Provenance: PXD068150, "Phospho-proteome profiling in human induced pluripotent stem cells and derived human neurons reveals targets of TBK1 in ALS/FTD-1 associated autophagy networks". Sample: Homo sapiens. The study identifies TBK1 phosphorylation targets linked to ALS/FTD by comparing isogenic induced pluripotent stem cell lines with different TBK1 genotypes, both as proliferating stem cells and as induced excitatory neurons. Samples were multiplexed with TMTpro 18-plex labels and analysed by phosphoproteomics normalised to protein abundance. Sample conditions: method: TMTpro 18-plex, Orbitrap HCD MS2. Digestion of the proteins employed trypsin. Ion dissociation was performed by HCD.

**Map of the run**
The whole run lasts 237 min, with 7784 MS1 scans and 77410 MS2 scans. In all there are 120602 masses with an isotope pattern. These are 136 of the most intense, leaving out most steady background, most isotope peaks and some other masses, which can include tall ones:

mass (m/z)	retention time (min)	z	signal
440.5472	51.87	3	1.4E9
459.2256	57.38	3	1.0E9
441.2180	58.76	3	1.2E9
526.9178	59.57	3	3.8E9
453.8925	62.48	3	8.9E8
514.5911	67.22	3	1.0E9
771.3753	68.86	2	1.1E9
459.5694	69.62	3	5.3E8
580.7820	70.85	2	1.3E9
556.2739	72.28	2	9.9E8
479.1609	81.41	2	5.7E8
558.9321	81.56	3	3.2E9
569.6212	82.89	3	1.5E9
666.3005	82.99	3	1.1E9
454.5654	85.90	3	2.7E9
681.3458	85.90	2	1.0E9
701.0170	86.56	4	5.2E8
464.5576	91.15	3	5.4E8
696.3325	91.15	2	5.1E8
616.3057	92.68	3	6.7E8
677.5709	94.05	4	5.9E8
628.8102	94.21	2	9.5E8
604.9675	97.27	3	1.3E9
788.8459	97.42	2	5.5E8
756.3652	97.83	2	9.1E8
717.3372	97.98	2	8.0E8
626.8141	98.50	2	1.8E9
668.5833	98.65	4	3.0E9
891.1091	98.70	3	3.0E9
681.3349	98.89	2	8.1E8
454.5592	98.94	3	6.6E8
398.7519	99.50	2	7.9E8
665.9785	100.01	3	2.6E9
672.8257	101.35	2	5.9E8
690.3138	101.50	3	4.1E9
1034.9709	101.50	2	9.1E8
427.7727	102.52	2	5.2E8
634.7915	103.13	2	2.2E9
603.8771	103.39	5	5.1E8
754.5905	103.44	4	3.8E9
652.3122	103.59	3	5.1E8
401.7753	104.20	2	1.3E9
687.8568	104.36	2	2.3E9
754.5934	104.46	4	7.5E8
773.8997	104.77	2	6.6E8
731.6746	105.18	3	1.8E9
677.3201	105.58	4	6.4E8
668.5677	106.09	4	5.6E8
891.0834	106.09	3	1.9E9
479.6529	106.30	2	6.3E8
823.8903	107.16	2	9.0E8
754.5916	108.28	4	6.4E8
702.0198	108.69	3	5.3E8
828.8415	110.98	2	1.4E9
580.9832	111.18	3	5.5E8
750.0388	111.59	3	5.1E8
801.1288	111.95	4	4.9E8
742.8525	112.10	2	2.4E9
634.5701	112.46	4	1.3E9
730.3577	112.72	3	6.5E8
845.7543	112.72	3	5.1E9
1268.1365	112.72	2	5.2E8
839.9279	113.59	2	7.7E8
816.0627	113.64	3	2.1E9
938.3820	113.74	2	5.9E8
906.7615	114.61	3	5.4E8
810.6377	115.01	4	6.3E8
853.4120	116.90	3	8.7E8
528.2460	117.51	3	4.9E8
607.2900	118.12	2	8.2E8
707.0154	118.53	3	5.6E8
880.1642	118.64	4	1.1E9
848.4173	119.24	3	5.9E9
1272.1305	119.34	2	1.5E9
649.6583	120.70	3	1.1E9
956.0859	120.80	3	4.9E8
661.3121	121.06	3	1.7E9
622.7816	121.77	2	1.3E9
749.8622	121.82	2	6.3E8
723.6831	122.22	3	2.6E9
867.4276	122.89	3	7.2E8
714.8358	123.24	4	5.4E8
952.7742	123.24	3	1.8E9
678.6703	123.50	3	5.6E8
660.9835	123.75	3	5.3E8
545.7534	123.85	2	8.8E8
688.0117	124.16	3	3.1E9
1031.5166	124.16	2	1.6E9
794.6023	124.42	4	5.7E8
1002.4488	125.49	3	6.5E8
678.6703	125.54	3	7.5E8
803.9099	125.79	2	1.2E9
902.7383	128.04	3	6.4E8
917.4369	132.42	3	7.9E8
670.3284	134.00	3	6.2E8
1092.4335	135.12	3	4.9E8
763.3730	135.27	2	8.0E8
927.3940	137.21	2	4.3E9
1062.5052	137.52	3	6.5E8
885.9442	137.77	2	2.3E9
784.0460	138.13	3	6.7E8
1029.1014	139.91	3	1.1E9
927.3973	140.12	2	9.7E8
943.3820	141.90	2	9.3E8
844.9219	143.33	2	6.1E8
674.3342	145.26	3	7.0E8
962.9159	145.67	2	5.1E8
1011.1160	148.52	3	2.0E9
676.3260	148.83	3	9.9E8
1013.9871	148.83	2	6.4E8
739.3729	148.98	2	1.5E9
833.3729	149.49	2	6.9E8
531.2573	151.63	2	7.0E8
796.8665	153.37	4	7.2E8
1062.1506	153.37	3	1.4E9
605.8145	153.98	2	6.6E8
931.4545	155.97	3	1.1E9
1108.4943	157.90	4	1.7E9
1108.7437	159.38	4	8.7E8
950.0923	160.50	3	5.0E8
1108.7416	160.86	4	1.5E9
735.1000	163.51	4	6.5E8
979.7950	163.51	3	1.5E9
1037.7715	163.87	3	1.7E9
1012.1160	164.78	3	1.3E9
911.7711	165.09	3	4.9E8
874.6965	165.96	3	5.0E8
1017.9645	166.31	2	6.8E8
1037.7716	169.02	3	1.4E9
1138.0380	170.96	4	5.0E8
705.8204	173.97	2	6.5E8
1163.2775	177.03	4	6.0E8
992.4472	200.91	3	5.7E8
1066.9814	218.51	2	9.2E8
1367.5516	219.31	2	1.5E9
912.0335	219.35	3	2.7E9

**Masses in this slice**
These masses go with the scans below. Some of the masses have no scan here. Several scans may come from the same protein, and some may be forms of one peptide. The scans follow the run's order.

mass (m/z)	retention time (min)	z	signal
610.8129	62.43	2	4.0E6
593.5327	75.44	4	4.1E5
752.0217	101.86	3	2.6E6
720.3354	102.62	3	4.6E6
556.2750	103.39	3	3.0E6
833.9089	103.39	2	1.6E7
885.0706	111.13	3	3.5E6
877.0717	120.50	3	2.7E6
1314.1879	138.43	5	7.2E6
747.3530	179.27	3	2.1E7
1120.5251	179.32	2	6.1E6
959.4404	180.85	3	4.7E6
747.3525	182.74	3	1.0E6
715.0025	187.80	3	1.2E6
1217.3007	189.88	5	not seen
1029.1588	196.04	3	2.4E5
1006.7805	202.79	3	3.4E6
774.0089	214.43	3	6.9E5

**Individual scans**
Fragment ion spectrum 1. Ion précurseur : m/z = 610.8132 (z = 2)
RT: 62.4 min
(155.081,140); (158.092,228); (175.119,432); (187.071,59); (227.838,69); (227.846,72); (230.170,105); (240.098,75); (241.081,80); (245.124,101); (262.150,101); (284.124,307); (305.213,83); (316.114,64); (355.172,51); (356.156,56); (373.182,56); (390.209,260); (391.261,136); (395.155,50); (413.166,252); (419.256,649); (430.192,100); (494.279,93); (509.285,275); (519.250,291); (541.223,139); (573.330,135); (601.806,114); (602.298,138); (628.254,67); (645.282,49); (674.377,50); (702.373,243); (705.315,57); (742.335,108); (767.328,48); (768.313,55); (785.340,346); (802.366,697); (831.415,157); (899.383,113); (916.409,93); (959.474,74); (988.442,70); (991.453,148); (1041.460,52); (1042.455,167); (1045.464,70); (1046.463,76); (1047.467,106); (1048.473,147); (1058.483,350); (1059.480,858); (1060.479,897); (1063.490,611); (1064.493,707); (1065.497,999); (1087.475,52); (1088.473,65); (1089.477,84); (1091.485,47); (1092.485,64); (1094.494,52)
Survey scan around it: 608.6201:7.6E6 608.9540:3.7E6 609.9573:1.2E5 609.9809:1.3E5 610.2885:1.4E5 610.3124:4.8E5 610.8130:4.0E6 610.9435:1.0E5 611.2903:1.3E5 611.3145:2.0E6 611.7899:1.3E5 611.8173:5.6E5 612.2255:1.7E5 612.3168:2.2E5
Explained peaks:
175.119	y1
262.150	y2
390.209	y3
519.250	y4
705.315	y6
802.366	y7
419.256	b1
573.330	b3
702.373	b4
831.415	b5
959.474	b6
158.092	y1-NH3
245.124	y2-NH3
373.182	y3-NH3
785.340	y7-NH3
391.261	a1
674.377	a4
601.806	prec-H2O^2
602.298	prec-NH3^2
284.124	PGE internal
316.114	GEE internal
413.166	PGEE internal
541.223	PGEEQ internal
628.254	PGEEQS internal
305.213	whole tag
Proposed peptide: [TMTpro]-NPGEEQSR
Certainty: 99%

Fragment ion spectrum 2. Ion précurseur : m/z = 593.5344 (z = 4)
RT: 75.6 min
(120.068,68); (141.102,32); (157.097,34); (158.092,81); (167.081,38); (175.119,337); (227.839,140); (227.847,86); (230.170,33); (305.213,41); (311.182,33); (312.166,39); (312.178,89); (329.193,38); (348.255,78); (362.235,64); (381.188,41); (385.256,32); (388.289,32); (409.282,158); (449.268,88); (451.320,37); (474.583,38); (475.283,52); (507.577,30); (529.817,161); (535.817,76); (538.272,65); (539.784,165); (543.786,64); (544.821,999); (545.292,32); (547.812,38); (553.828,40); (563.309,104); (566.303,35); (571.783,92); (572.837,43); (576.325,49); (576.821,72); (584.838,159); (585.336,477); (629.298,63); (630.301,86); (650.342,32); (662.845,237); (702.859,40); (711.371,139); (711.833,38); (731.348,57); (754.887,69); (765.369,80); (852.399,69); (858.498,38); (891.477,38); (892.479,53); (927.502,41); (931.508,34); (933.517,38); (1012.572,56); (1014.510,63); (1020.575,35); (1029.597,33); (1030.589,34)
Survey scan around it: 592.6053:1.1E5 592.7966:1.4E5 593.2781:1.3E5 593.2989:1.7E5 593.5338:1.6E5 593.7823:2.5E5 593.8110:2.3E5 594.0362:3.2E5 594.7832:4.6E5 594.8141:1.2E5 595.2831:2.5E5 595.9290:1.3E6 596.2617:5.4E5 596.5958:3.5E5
Explained peaks:
175.119	y1
312.178	y2
538.272	y4
711.833	y13^2
362.235	b1
449.268	b2
563.309	b3
650.342	b4
765.369	b5
852.399	b6
158.092	y1-NH3
1014.510	y10-H3PO4
662.845	y13-H3PO4^2
711.371	y14-H3PO4^2
754.887	y15-H3PO4^2
311.182	PGR internal
576.325	PPGRPA internal
305.213	whole tag
Proposed peptide: [TMTpro]-GSNSDSPPGRPAPAAS[Phospho]PEHR
Certainty: 99%

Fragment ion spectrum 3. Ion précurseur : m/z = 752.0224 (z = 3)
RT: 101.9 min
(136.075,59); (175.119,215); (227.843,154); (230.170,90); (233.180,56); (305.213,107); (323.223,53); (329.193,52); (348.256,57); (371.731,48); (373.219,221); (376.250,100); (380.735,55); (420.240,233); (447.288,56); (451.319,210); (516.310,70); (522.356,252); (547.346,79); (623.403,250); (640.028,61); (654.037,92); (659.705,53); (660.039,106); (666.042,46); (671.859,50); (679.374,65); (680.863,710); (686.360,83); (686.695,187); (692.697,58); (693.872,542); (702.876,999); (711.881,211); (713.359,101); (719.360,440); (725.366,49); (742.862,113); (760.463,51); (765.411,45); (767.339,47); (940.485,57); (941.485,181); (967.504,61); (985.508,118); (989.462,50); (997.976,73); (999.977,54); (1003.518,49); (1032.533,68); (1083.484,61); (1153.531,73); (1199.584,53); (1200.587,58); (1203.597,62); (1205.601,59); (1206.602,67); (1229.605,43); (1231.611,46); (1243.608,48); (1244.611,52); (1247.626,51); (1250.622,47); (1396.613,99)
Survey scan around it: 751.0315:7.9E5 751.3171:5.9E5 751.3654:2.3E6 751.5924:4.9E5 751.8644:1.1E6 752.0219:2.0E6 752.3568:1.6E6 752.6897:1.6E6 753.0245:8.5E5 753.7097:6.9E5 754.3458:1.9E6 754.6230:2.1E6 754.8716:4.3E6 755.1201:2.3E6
Explained peaks:
451.319	y1
522.356	y2
623.403	y3
760.463	y4
380.735	y4^2
1247.626	y8
376.250	b1
447.288	b2
371.731	y4-H2O^2
1229.605	y8-H2O
516.310	b3-H3PO4
679.374	b4-H3PO4
1153.531	b8-H3PO4
1396.613	b10-H3PO4
767.339	b11-H3PO4^2
348.256	a1
719.360	prec-H3PO4^3
136.075	imm Y
305.213	whole tag
Proposed peptide: [TMTpro]-AAS[Phospho]YTEEDENHTAK[TMTpro]
Certainty: 95%

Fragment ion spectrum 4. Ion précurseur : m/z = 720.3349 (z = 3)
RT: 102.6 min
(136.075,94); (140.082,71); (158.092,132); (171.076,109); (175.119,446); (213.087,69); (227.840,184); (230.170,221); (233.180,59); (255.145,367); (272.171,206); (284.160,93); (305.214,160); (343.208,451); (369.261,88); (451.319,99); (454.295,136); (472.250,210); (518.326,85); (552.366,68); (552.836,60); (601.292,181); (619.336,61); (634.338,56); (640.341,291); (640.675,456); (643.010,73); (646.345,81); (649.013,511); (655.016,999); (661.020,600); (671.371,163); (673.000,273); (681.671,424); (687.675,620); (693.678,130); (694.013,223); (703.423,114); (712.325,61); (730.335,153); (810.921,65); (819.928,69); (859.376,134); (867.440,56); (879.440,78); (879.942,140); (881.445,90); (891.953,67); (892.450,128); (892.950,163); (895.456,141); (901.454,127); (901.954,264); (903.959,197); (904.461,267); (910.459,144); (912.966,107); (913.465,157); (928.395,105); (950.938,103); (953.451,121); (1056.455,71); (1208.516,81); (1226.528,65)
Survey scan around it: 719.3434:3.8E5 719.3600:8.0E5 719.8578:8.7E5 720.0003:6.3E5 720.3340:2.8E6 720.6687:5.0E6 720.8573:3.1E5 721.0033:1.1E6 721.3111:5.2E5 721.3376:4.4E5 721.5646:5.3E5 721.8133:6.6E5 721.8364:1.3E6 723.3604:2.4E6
Explained peaks:
175.119	y1
272.171	y2
343.208	y3
472.250	y4
601.292	y5
730.335	y6
859.376	y7
369.261	b1^2
158.092	y1-NH3
255.145	y2-NH3
712.325	y6-H2O
928.395	y8-H3PO4
1056.455	y9-H3PO4
454.295	b3-H3PO4^2
518.326	b4-H3PO4^2
687.675	prec-H3PO4^3
305.214	whole tag
Proposed peptide: [TMTpro]-K[TMTpro]TS[Phospho]QS[Phospho]EEEEAPR
Certainty: 85%
Other candidates: [TMTpro]-K[TMTpro]T[Phospho]SQS[Phospho]EEEEAPR (confidence 10%)
Localization is not certain.

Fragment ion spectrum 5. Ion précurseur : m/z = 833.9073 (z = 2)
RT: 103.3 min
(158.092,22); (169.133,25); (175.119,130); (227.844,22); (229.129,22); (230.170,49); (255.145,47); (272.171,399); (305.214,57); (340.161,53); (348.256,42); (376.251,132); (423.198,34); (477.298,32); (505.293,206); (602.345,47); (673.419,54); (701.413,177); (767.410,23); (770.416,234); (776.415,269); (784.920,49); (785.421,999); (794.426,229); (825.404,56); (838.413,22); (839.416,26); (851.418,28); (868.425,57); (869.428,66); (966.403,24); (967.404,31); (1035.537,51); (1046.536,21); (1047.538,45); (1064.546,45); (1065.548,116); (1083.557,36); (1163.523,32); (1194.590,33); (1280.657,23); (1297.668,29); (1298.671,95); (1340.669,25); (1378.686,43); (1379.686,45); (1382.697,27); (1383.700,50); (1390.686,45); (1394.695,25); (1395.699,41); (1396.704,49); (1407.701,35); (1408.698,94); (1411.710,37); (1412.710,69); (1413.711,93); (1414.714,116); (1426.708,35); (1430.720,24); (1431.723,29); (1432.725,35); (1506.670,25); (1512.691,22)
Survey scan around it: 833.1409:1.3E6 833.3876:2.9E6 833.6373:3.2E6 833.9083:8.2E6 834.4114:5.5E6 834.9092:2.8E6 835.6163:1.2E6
Explained peaks:
175.119	y1
272.171	y2
966.403	y9
376.251	b1
505.293	b2
602.345	b3
701.413	b4
158.092	y1-NH3
255.145	y2-NH3
868.425	y9-H3PO4
1064.546	y11-H3PO4
1297.668	b11-H3PO4
348.256	a1
477.298	a2
673.419	a4
784.920	prec-H3PO4^2
340.161	PGGQ internal
305.214	whole tag
Proposed peptide: [TMTpro]-AEPVPGGQTSS[Phospho]PR
Certainty: 90%
Other candidates: [TMTpro]-AEPVPGGQTS[Phospho]SPR (confidence 5%)
Localization is not certain.

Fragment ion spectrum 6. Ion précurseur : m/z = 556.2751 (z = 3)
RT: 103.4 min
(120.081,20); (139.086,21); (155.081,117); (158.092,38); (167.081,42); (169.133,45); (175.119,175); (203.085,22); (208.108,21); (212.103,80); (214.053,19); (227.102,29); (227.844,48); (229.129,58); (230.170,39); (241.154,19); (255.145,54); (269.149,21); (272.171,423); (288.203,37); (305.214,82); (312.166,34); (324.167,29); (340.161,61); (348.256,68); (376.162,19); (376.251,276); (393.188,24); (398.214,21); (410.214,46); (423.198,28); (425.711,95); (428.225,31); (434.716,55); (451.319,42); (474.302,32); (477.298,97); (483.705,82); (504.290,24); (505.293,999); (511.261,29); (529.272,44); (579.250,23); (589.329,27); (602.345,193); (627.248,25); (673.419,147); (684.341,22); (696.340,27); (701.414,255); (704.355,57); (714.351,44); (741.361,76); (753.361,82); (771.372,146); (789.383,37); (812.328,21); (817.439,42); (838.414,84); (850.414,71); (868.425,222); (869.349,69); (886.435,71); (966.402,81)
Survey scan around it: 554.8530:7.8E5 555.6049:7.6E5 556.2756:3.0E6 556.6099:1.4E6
Same neutral mass as scan 5, at another charge and at about the same time. Recurring here: scan 5's b1, b2, b3, b4, y1, y2 and y9.
Explained peaks:
175.119	y1
272.171	y2
627.248	y5
812.328	y7
869.349	y8
966.402	y9
483.705	y9^2
376.251	b1
505.293	b2
602.345	b3
701.414	b4
158.092	y1-NH3
255.145	y2-NH3
428.225	y4-H3PO4
529.272	y5-H3PO4
714.351	y7-H3PO4
771.372	y8-H3PO4
868.425	y9-H3PO4
434.716	y9-H3PO4^2
348.256	a1
477.298	a2
673.419	a4
155.081	PG internal
212.103	PGG internal
227.102	EP internal
340.161	PGGQ internal
305.214	whole tag
Proposed peptide: [TMTpro]-AEPVPGGQTSS[Phospho]PR
Certainty: 90%
Other candidates: [TMTpro]-AEPVPGGQTS[Phospho]SPR (confidence 5%)
Localization is not certain.

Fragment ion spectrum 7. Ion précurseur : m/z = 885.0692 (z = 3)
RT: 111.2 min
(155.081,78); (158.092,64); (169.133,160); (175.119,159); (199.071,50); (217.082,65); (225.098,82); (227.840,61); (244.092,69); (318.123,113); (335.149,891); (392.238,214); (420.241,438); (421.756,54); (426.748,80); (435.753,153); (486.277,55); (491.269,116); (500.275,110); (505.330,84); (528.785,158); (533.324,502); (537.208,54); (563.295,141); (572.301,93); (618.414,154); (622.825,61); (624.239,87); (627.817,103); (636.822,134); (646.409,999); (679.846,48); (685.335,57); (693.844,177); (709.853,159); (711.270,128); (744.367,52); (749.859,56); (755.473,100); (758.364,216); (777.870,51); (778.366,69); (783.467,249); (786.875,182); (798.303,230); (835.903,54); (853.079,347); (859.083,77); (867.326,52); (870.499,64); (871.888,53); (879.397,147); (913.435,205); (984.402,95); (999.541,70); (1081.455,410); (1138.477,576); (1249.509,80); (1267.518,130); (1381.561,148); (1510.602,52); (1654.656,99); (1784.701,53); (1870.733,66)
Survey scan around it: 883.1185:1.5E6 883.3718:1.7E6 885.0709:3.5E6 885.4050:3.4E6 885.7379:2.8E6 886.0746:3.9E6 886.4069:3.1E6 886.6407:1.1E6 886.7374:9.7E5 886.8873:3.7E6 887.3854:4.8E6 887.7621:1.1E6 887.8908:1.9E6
Explained peaks:
175.119	y1
335.149	y2
537.208	y4
624.239	y5
711.270	y6
798.303	y7
984.402	y9
1081.455	y10
1138.477	y11
1267.518	y12
1381.561	y13
1510.602	y14
1654.656	y16
1870.733	y18
420.241	b1
533.324	b2
646.409	b3
783.467	b4
392.238	b4^2
870.499	b5
435.753	b5^2
999.541	b6
500.275	b6^2
528.785	b7^2
572.301	b8^2
636.822	b9^2
693.844	b10^2
758.364	b11^2
786.875	b12^2
158.092	y1-NH3
318.123	y2-NH3
867.326	y8-H2O
1249.509	y12-H2O
426.748	b5-H2O^2
491.269	b6-H2O^2
563.295	b8-H2O^2
627.817	b9-H2O^2
685.335	b10-NH3^2
777.870	b12-H2O^2
778.366	b12-NH3^2
505.330	a2
618.414	a3
755.473	a4
879.397	prec-NH3^3
155.081	GP internal
199.071	SE-H2O internal
217.082	SE internal
225.098	HS internal
244.092	EN internal
Proposed peptide: [TMTpro]-DLLHSEGSENEGPVSSSSSDC[Carbamidomethyl]R
Certainty: 99%

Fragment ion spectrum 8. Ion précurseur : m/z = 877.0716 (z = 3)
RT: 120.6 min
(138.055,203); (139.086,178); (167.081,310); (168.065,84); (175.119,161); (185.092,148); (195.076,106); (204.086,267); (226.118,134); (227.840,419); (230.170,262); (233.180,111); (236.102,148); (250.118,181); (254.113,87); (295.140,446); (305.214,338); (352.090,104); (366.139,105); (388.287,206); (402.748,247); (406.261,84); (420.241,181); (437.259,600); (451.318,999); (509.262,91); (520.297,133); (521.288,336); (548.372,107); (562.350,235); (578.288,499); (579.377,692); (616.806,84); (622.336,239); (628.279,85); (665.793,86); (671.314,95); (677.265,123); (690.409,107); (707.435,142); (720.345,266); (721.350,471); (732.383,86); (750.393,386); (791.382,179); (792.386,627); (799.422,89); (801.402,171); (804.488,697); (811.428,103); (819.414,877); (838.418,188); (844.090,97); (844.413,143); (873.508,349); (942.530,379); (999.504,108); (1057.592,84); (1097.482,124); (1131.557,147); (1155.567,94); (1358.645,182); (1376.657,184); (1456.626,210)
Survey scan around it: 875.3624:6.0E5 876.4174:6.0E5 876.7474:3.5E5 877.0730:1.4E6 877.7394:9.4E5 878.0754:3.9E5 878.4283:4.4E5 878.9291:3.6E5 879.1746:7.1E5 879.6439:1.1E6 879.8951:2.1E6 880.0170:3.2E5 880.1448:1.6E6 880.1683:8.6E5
Explained peaks:
451.318	y1
579.377	y2
707.435	y3
804.488	y4
402.748	y4^2
1155.567	y7
578.288	y7^2
406.261	b1
521.288	b2
622.336	b3
750.393	b4
562.350	y2-NH3
690.409	y3-NH3
873.508	y5-H3PO4
437.259	y5-H3PO4^2
1057.592	y7-H3PO4
732.383	b4-H2O
819.414	b5-H3PO4
1097.482	b7-H2O
1131.557	b8-H3PO4
1376.657	b11-H3PO4
1456.626	b11-H2O
844.413	prec-H3PO4^3
167.081	SP-H2O internal
185.092	SP internal
226.118	PQ internal
352.090	PSS[Phospho] internal
305.214	whole tag
Proposed peptide: [TMTpro]-TDTQS[Phospho]PTNTGSPSS[Phospho]PQQK[TMTpro]
Certainty: 98%

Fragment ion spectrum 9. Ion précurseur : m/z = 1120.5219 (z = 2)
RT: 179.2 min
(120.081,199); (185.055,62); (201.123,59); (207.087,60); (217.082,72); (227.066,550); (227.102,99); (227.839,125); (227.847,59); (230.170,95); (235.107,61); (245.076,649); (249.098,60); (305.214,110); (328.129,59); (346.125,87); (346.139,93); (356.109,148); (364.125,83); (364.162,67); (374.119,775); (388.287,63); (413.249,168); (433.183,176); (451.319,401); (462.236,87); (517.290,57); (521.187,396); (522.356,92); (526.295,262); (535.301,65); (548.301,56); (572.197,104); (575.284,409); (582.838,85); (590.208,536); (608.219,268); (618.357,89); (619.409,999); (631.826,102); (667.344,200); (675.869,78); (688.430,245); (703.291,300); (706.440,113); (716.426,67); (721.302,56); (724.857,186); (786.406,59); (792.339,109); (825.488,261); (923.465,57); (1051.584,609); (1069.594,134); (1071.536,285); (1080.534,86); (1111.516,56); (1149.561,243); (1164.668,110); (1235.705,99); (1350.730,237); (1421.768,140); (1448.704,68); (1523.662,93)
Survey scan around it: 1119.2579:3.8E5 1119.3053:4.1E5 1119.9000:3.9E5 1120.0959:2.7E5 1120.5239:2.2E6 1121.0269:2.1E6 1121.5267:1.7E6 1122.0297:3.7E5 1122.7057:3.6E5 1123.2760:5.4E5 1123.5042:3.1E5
Explained peaks:
451.319	y1
522.356	y2
619.409	y3
786.406	y4
923.465	y5
1149.561	y7
631.826	y8^2
667.344	y9^2
1448.704	y10
724.857	y10^2
245.076	b2
374.119	b3
521.187	b4
608.219	b5
721.302	b6
792.339	b7
688.430	y4-H3PO4
825.488	y5-H3PO4
1051.584	y7-H3PO4
1164.668	y8-H3PO4
582.838	y8-H3PO4^2
1235.705	y9-H3PO4
618.357	y9-H3PO4^2
1350.730	y10-H3PO4
675.869	y10-H3PO4^2
1421.768	y11-H3PO4
227.066	b2-H2O
356.109	b3-H2O
590.208	b5-H2O
703.291	b6-H2O
1523.662	b14-H3PO4
217.082	a2
346.125	a3
1071.536	prec-H3PO4^2
1111.516	prec-H2O^2
201.123	SL internal
227.102	PE internal
235.107	FS internal
364.162	PEH internal
120.081	imm F
305.214	whole tag
Proposed peptide: [Acetyl]-SDEFSLADALPEHS[Phospho]PAK[TMTpro]
Certainty: 99%

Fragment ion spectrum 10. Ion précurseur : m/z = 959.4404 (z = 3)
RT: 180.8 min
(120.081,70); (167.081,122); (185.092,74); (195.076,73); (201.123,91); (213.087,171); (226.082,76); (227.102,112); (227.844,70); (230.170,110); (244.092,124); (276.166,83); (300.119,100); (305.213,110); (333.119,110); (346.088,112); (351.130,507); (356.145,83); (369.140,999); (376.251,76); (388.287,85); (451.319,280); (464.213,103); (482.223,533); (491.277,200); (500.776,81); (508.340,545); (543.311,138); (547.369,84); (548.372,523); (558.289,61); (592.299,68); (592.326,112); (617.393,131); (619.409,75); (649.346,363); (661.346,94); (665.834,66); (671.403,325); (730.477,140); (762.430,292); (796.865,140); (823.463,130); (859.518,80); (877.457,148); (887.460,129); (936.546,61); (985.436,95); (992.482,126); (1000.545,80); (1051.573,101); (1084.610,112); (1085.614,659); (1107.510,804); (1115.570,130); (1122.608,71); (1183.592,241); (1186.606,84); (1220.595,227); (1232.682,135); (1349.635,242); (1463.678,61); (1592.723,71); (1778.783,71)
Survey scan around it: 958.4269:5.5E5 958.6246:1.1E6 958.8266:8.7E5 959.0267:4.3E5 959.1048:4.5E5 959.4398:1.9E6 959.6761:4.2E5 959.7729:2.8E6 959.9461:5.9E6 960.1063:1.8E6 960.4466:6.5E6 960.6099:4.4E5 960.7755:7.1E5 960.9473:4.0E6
Explained peaks:
451.319	y1
508.340	y2
671.403	y3
985.436	y5
376.251	b1
491.277	b2
592.326	b3
649.346	b4
762.430	b5
877.457	b6
992.482	b7
1107.510	b8
1220.595	b9
1349.635	b10
1463.678	b11
1592.723	b12
1778.783	b14
887.460	y5-H3PO4
1000.545	y6-H3PO4
500.776	y6-H3PO4^2
1115.570	y7-H3PO4
558.289	y7-H3PO4^2
1186.606	y8-H3PO4
346.088	DDD internal
305.213	whole tag
Proposed peptide: [TMTpro]-ADTGLDDDIENEADIS[Phospho]M[Oxidation]YGK[TMTpro]
Certainty: 99%

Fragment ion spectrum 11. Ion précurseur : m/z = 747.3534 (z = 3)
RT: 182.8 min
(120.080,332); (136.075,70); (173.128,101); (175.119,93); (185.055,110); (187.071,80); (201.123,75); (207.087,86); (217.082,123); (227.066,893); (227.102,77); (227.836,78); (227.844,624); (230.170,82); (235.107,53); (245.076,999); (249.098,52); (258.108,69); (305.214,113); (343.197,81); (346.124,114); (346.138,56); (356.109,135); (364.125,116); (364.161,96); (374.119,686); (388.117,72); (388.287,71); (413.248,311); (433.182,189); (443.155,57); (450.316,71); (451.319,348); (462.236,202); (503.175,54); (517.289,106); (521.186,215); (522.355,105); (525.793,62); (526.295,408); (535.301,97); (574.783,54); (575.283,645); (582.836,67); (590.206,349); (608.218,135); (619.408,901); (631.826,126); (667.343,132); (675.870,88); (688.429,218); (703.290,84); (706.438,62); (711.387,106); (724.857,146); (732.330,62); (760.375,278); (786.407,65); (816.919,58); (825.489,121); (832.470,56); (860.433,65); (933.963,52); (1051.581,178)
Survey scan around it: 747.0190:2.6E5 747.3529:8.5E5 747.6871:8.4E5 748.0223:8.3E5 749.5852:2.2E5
The same neutral mass as scan 9, in a different charge state, but 4 min later. The peaks in common include scan 9's b5, y1, y2, y3, y4, y8^2, y9^2 and y10^2.
Explained peaks:
451.319	y1
522.355	y2
619.408	y3
786.407	y4
462.236	y5^2
575.283	y7^2
631.826	y8^2
667.343	y9^2
724.857	y10^2
760.375	y11^2
816.919	y12^2
860.433	y13^2
933.963	y14^2
245.076	b2
374.119	b3
521.186	b4
608.218	b5
688.429	y4-H3PO4
825.489	y5-H3PO4
413.248	y5-H3PO4^2
1051.581	y7-H3PO4
526.295	y7-H3PO4^2
582.836	y8-H3PO4^2
675.870	y10-H3PO4^2
711.387	y11-H3PO4^2
227.066	b2-H2O
356.109	b3-H2O
503.175	b4-H2O
590.206	b5-H2O
703.290	b6-H2O
217.082	a2
346.124	a3
173.128	SL-CO internal
187.071	AD internal
201.123	SL internal
227.102	PE internal
235.107	FS internal
258.108	ADA internal
364.161	PEH internal
120.080	imm F
305.214	whole tag
Proposed peptide: [Acetyl]-SDEFSLADALPEHS[Phospho]PAK[TMTpro]
Certainty: 99%

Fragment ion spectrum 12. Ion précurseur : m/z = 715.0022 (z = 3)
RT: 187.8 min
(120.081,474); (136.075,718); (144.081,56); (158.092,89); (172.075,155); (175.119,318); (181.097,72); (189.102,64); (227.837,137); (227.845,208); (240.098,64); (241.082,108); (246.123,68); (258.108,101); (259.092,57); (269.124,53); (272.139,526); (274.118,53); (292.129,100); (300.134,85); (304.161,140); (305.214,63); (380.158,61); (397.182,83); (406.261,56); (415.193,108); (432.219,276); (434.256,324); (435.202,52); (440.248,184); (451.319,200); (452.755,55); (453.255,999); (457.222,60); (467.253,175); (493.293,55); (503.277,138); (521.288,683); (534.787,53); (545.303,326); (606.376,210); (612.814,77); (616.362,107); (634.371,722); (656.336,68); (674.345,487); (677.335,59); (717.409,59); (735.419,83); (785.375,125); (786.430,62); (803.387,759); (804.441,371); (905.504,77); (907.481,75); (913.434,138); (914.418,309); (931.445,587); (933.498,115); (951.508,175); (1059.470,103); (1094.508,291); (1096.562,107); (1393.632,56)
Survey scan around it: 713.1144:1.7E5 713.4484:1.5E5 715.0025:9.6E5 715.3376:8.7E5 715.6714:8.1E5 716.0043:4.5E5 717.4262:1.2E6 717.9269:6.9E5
Explained peaks:
175.119	y1
304.161	y2
432.219	y3
545.303	y4
674.345	y5
803.387	y6
931.445	y7
1094.508	y8
434.256	b1
521.288	b2
634.371	b3
735.419	b4
158.092	y1-NH3
415.193	y3-NH3
656.336	y5-H2O
785.375	y6-H2O
913.434	y7-H2O
914.418	y7-NH3
457.222	y7-H2O^2
503.277	b2-H2O
616.362	b3-H2O
717.409	b4-H2O
804.441	b5-H3PO4
951.508	b6-H3PO4
406.261	a1
493.293	a2
606.376	a3
240.098	QE-H2O internal
241.082	EE-H2O internal
258.108	QE internal
259.092	EE internal
292.129	YQ internal
120.081	imm F
136.075	imm Y
305.214	whole tag
Proposed peptide: [TMTpro]-ESLTS[Phospho]FYQEEIQER
Certainty: 95%

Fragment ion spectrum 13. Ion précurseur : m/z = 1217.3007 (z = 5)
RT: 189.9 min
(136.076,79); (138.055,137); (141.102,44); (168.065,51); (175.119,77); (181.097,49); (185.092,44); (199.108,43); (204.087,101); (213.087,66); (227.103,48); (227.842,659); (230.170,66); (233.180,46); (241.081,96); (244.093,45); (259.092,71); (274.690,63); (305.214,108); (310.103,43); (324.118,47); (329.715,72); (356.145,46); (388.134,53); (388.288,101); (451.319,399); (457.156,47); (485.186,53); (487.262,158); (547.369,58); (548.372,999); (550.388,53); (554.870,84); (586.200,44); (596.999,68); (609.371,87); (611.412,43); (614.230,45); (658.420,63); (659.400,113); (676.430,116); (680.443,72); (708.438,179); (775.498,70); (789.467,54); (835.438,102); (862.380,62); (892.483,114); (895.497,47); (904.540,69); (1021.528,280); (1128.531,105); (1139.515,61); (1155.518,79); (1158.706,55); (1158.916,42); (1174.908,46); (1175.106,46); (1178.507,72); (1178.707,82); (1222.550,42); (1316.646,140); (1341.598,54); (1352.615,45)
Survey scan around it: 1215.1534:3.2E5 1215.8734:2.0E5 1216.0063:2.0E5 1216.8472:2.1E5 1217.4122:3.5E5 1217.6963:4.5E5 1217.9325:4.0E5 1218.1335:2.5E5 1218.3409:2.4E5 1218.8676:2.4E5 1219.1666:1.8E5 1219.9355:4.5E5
Explained peaks: no ion series assigned
Proposed peptide: unassigned

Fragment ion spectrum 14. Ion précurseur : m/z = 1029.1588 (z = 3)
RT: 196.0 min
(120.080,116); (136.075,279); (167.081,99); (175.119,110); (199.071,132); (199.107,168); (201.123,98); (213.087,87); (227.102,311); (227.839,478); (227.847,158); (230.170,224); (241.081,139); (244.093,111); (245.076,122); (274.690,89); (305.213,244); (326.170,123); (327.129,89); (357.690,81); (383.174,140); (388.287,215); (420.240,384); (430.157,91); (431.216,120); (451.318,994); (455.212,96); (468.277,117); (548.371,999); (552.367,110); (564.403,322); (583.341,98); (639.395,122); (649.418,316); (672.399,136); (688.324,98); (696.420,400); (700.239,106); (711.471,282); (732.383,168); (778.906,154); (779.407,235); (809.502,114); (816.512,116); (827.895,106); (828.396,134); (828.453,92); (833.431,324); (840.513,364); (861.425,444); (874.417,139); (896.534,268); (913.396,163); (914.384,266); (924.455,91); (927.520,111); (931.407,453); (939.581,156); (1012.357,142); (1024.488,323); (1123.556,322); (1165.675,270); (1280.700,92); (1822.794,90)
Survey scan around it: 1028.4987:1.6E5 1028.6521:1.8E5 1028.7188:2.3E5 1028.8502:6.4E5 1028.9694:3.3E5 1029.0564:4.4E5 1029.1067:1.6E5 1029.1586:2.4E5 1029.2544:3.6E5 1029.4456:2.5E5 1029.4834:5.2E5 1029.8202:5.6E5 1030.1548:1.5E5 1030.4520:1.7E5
Explained peaks:
451.318	y1
564.403	y2
711.471	y3
840.513	y4
939.581	y5
1165.675	y7
583.341	y7^2
1280.700	y8
420.240	b1
732.383	b4
861.425	b5
1024.488	b6
1123.556	b7
1822.794	b14-H3PO4
833.431	a5
326.170	PEV internal
455.212	PEVE internal
120.080	imm F
136.075	imm Y
305.213	whole tag
Proposed peptide: [TMTpro]-DPSQEYVAS[Phospho]EGEEDPEVEFLK[TMTpro]
Certainty: 90%

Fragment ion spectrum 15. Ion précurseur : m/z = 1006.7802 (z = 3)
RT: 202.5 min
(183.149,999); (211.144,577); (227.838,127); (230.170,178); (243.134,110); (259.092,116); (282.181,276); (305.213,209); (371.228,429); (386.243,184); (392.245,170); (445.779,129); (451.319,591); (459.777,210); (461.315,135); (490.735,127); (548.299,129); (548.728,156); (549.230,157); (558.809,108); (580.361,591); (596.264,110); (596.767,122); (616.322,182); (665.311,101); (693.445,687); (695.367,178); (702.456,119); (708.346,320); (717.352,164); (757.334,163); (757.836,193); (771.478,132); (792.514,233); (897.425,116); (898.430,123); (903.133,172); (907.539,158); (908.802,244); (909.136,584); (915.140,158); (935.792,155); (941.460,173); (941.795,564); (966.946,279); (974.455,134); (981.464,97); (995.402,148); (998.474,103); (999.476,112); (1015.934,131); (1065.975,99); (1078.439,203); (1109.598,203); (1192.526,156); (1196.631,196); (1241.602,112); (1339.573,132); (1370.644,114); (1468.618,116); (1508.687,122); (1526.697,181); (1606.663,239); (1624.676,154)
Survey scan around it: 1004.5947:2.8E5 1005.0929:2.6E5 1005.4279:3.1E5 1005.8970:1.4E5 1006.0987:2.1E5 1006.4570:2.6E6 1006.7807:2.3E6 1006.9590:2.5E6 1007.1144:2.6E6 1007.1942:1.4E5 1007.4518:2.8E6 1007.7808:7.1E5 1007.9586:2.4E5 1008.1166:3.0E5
Explained peaks:
451.319	y1
580.361	y2
693.445	y3
792.514	y4
907.539	y5
1109.598	y7
1196.631	y8
461.315	b1
702.456	b3
771.478	b4-H3PO4
386.243	b4-H3PO4^2
459.777	b5-H3PO4^2
665.311	b8-H3PO4^2
305.213	whole tag
Proposed peptide: [TMTpro]-RQLS[Phospho]FS[Phospho]EDS[Phospho]DLSSDDVLEK[TMTpro]
Certainty: 95%

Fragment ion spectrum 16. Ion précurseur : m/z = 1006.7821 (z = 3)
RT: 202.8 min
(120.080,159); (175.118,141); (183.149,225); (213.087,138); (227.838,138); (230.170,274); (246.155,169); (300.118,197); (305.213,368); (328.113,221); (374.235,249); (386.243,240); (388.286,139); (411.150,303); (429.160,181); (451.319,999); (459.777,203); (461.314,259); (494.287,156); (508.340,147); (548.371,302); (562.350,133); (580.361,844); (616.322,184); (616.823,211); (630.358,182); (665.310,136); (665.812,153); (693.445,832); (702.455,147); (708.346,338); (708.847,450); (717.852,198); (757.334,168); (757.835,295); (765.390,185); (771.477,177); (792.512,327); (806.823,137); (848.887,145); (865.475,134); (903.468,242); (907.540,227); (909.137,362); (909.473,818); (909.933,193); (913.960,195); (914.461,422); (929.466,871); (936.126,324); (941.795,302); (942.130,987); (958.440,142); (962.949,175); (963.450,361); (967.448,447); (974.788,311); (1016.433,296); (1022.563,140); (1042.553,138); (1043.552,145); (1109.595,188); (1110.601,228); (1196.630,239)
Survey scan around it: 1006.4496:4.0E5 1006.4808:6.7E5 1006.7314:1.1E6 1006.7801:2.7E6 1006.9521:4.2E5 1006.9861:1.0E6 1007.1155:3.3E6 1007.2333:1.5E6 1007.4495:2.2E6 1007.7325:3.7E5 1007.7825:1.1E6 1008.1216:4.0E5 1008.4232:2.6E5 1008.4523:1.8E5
The same precursor as scan 15 and at about the same time. Shared peaks include scan 15's b3, y1, y2, y3, y4, y5, y7 and y8.
Explained peaks:
451.319	y1
580.361	y2
693.445	y3
792.512	y4
907.540	y5
1022.563	y6
1109.595	y7
1196.630	y8
461.314	b1
702.455	b3
562.350	y2-H2O
771.477	b4-H3PO4
386.243	b4-H3PO4^2
459.777	b5-H3PO4^2
665.310	b8-H3PO4^2
120.080	imm F
305.213	whole tag
665.812	b8-H3PO4^2 isotope
1110.601	y7 isotope
Proposed peptide: [TMTpro]-RQLS[Phospho]FS[Phospho]EDS[Phospho]DLSSDDVLEK[TMTpro]
Certainty: 95%

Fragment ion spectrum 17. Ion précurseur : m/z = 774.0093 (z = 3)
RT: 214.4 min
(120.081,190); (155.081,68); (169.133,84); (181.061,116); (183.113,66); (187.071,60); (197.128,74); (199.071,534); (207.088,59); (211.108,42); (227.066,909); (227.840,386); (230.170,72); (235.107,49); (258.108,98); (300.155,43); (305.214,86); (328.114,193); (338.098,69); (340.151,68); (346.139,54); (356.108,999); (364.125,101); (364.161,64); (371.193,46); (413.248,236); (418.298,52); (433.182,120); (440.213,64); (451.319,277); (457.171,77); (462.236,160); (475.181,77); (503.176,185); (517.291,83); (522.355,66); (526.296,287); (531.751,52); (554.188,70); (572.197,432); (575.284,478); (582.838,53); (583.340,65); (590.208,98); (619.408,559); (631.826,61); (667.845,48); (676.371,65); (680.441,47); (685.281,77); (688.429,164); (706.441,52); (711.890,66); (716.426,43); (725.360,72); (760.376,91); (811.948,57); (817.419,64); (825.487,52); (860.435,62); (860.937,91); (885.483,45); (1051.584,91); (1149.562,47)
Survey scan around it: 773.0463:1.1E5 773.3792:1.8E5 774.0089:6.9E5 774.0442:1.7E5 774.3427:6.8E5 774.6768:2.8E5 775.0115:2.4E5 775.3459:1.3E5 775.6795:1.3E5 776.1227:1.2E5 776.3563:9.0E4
Relative to scan 11, this peptide measures about 79.97 Da heavier. Shared peaks include that scan's y1, y2, y3, y5^2, y7^2, y8^2, y11^2 and y13^2.
Explained peaks:
451.319	y1
522.355	y2
619.408	y3
462.236	y5^2
1149.562	y7
575.284	y7^2
631.826	y8^2
760.376	y11^2
860.435	y13^2
688.429	y4-H3PO4
825.487	y5-H3PO4
413.248	y5-H3PO4^2
1051.584	y7-H3PO4
526.296	y7-H3PO4^2
582.838	y8-H3PO4^2
227.066	b2-H3PO4
356.108	b3-H3PO4
503.176	b4-H3PO4
590.208	b5-H3PO4
187.071	AD internal
235.107	FS internal
258.108	ADA internal
300.155	LAD internal
364.161	PEH internal
371.193	LADA internal
120.081	imm F
305.214	whole tag
583.340	y8-H3PO4^2 isotope
860.937	y13^2 isotope
Proposed peptide: [Acetyl]-S[Phospho]DEFSLADALPEHS[Phospho]PAK[TMTpro]
Certainty: 99%

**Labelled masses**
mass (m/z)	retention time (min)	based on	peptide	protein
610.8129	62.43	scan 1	[TMTpro]-NPGEEQSR	CIR1
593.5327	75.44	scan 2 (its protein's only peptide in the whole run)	[TMTpro]-GSNSDSPPGRPAPAAS[Phospho]PEHR	ANKRD63 (rests on one peptide)
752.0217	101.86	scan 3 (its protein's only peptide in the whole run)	[TMTpro]-AAS[Phospho]YTEEDENHTAK[TMTpro]	DSG2 (rests on one peptide)
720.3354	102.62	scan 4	[TMTpro]-K[TMTpro]TS[Phospho]QS[Phospho]EEEEAPR (site uncertain)	MICAL3
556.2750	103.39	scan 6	[TMTpro]-AEPVPGGQTSS[Phospho]PR (site uncertain)	PDZD2
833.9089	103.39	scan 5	[TMTpro]-AEPVPGGQTSS[Phospho]PR (site uncertain)	PDZD2
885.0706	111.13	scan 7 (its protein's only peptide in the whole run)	[TMTpro]-DLLHSEGSENEGPVSSSSSDC[Carbamidomethyl]R	PPP4R2 (rests on one peptide)
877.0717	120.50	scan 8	[TMTpro]-TDTQS[Phospho]PTNTGSPSS[Phospho]PQQK[TMTpro]	PDZD2
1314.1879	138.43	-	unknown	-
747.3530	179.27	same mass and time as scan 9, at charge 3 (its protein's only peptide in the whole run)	[Acetyl]-SDEFSLADALPEHS[Phospho]PAK[TMTpro]	MAPK1IP1L (rests on one peptide)
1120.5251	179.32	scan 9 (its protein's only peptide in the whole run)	[Acetyl]-SDEFSLADALPEHS[Phospho]PAK[TMTpro]	MAPK1IP1L (rests on one peptide)
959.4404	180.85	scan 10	[TMTpro]-ADTGLDDDIENEADIS[Phospho]M[Oxidation]YGK[TMTpro]	KIF20A
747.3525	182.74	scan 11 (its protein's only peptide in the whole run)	[Acetyl]-SDEFSLADALPEHS[Phospho]PAK[TMTpro]	MAPK1IP1L (rests on one peptide)
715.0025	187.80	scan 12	[TMTpro]-ESLTS[Phospho]FYQEEIQER	KIF20A
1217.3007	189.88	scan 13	unknown	-
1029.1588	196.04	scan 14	[TMTpro]-DPSQEYVAS[Phospho]EGEEDPEVEFLK[TMTpro]	CIR1
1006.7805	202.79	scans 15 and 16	[TMTpro]-RQLS[Phospho]FS[Phospho]EDS[Phospho]DLSSDDVLEK[TMTpro]	MICAL3
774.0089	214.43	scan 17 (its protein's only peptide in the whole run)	[Acetyl]-S[Phospho]DEFSLADALPEHS[Phospho]PAK[TMTpro]	MAPK1IP1L (rests on one peptide)

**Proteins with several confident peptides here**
- Scans 1 and 14: 2 peptides of Corepressor interacting with RBPJ 1 (CIR1, Q86X95). These scans cover residues 194-214 and 410-417 of its 450 residues.
- Scans 4, 15 and 16: 2 peptides of [F-actin]-monooxygenase MICAL3 (MICAL3, Q7RTP6). These scans cover residues 683-694 and 1789-1807 of its 2002 residues.
- Scans 5, 6 and 8: 2 peptides of PDZ domain-containing protein 2 (PDZD2, O15018). These scans cover residues 1093-1110 and 1472-1484 of its 2839 residues.
- Scans 10 and 12: 2 peptides of Kinesin-like protein KIF20A (KIF20A, O95235). These scans cover residues 541-560 and 631-644 of its 890 residues.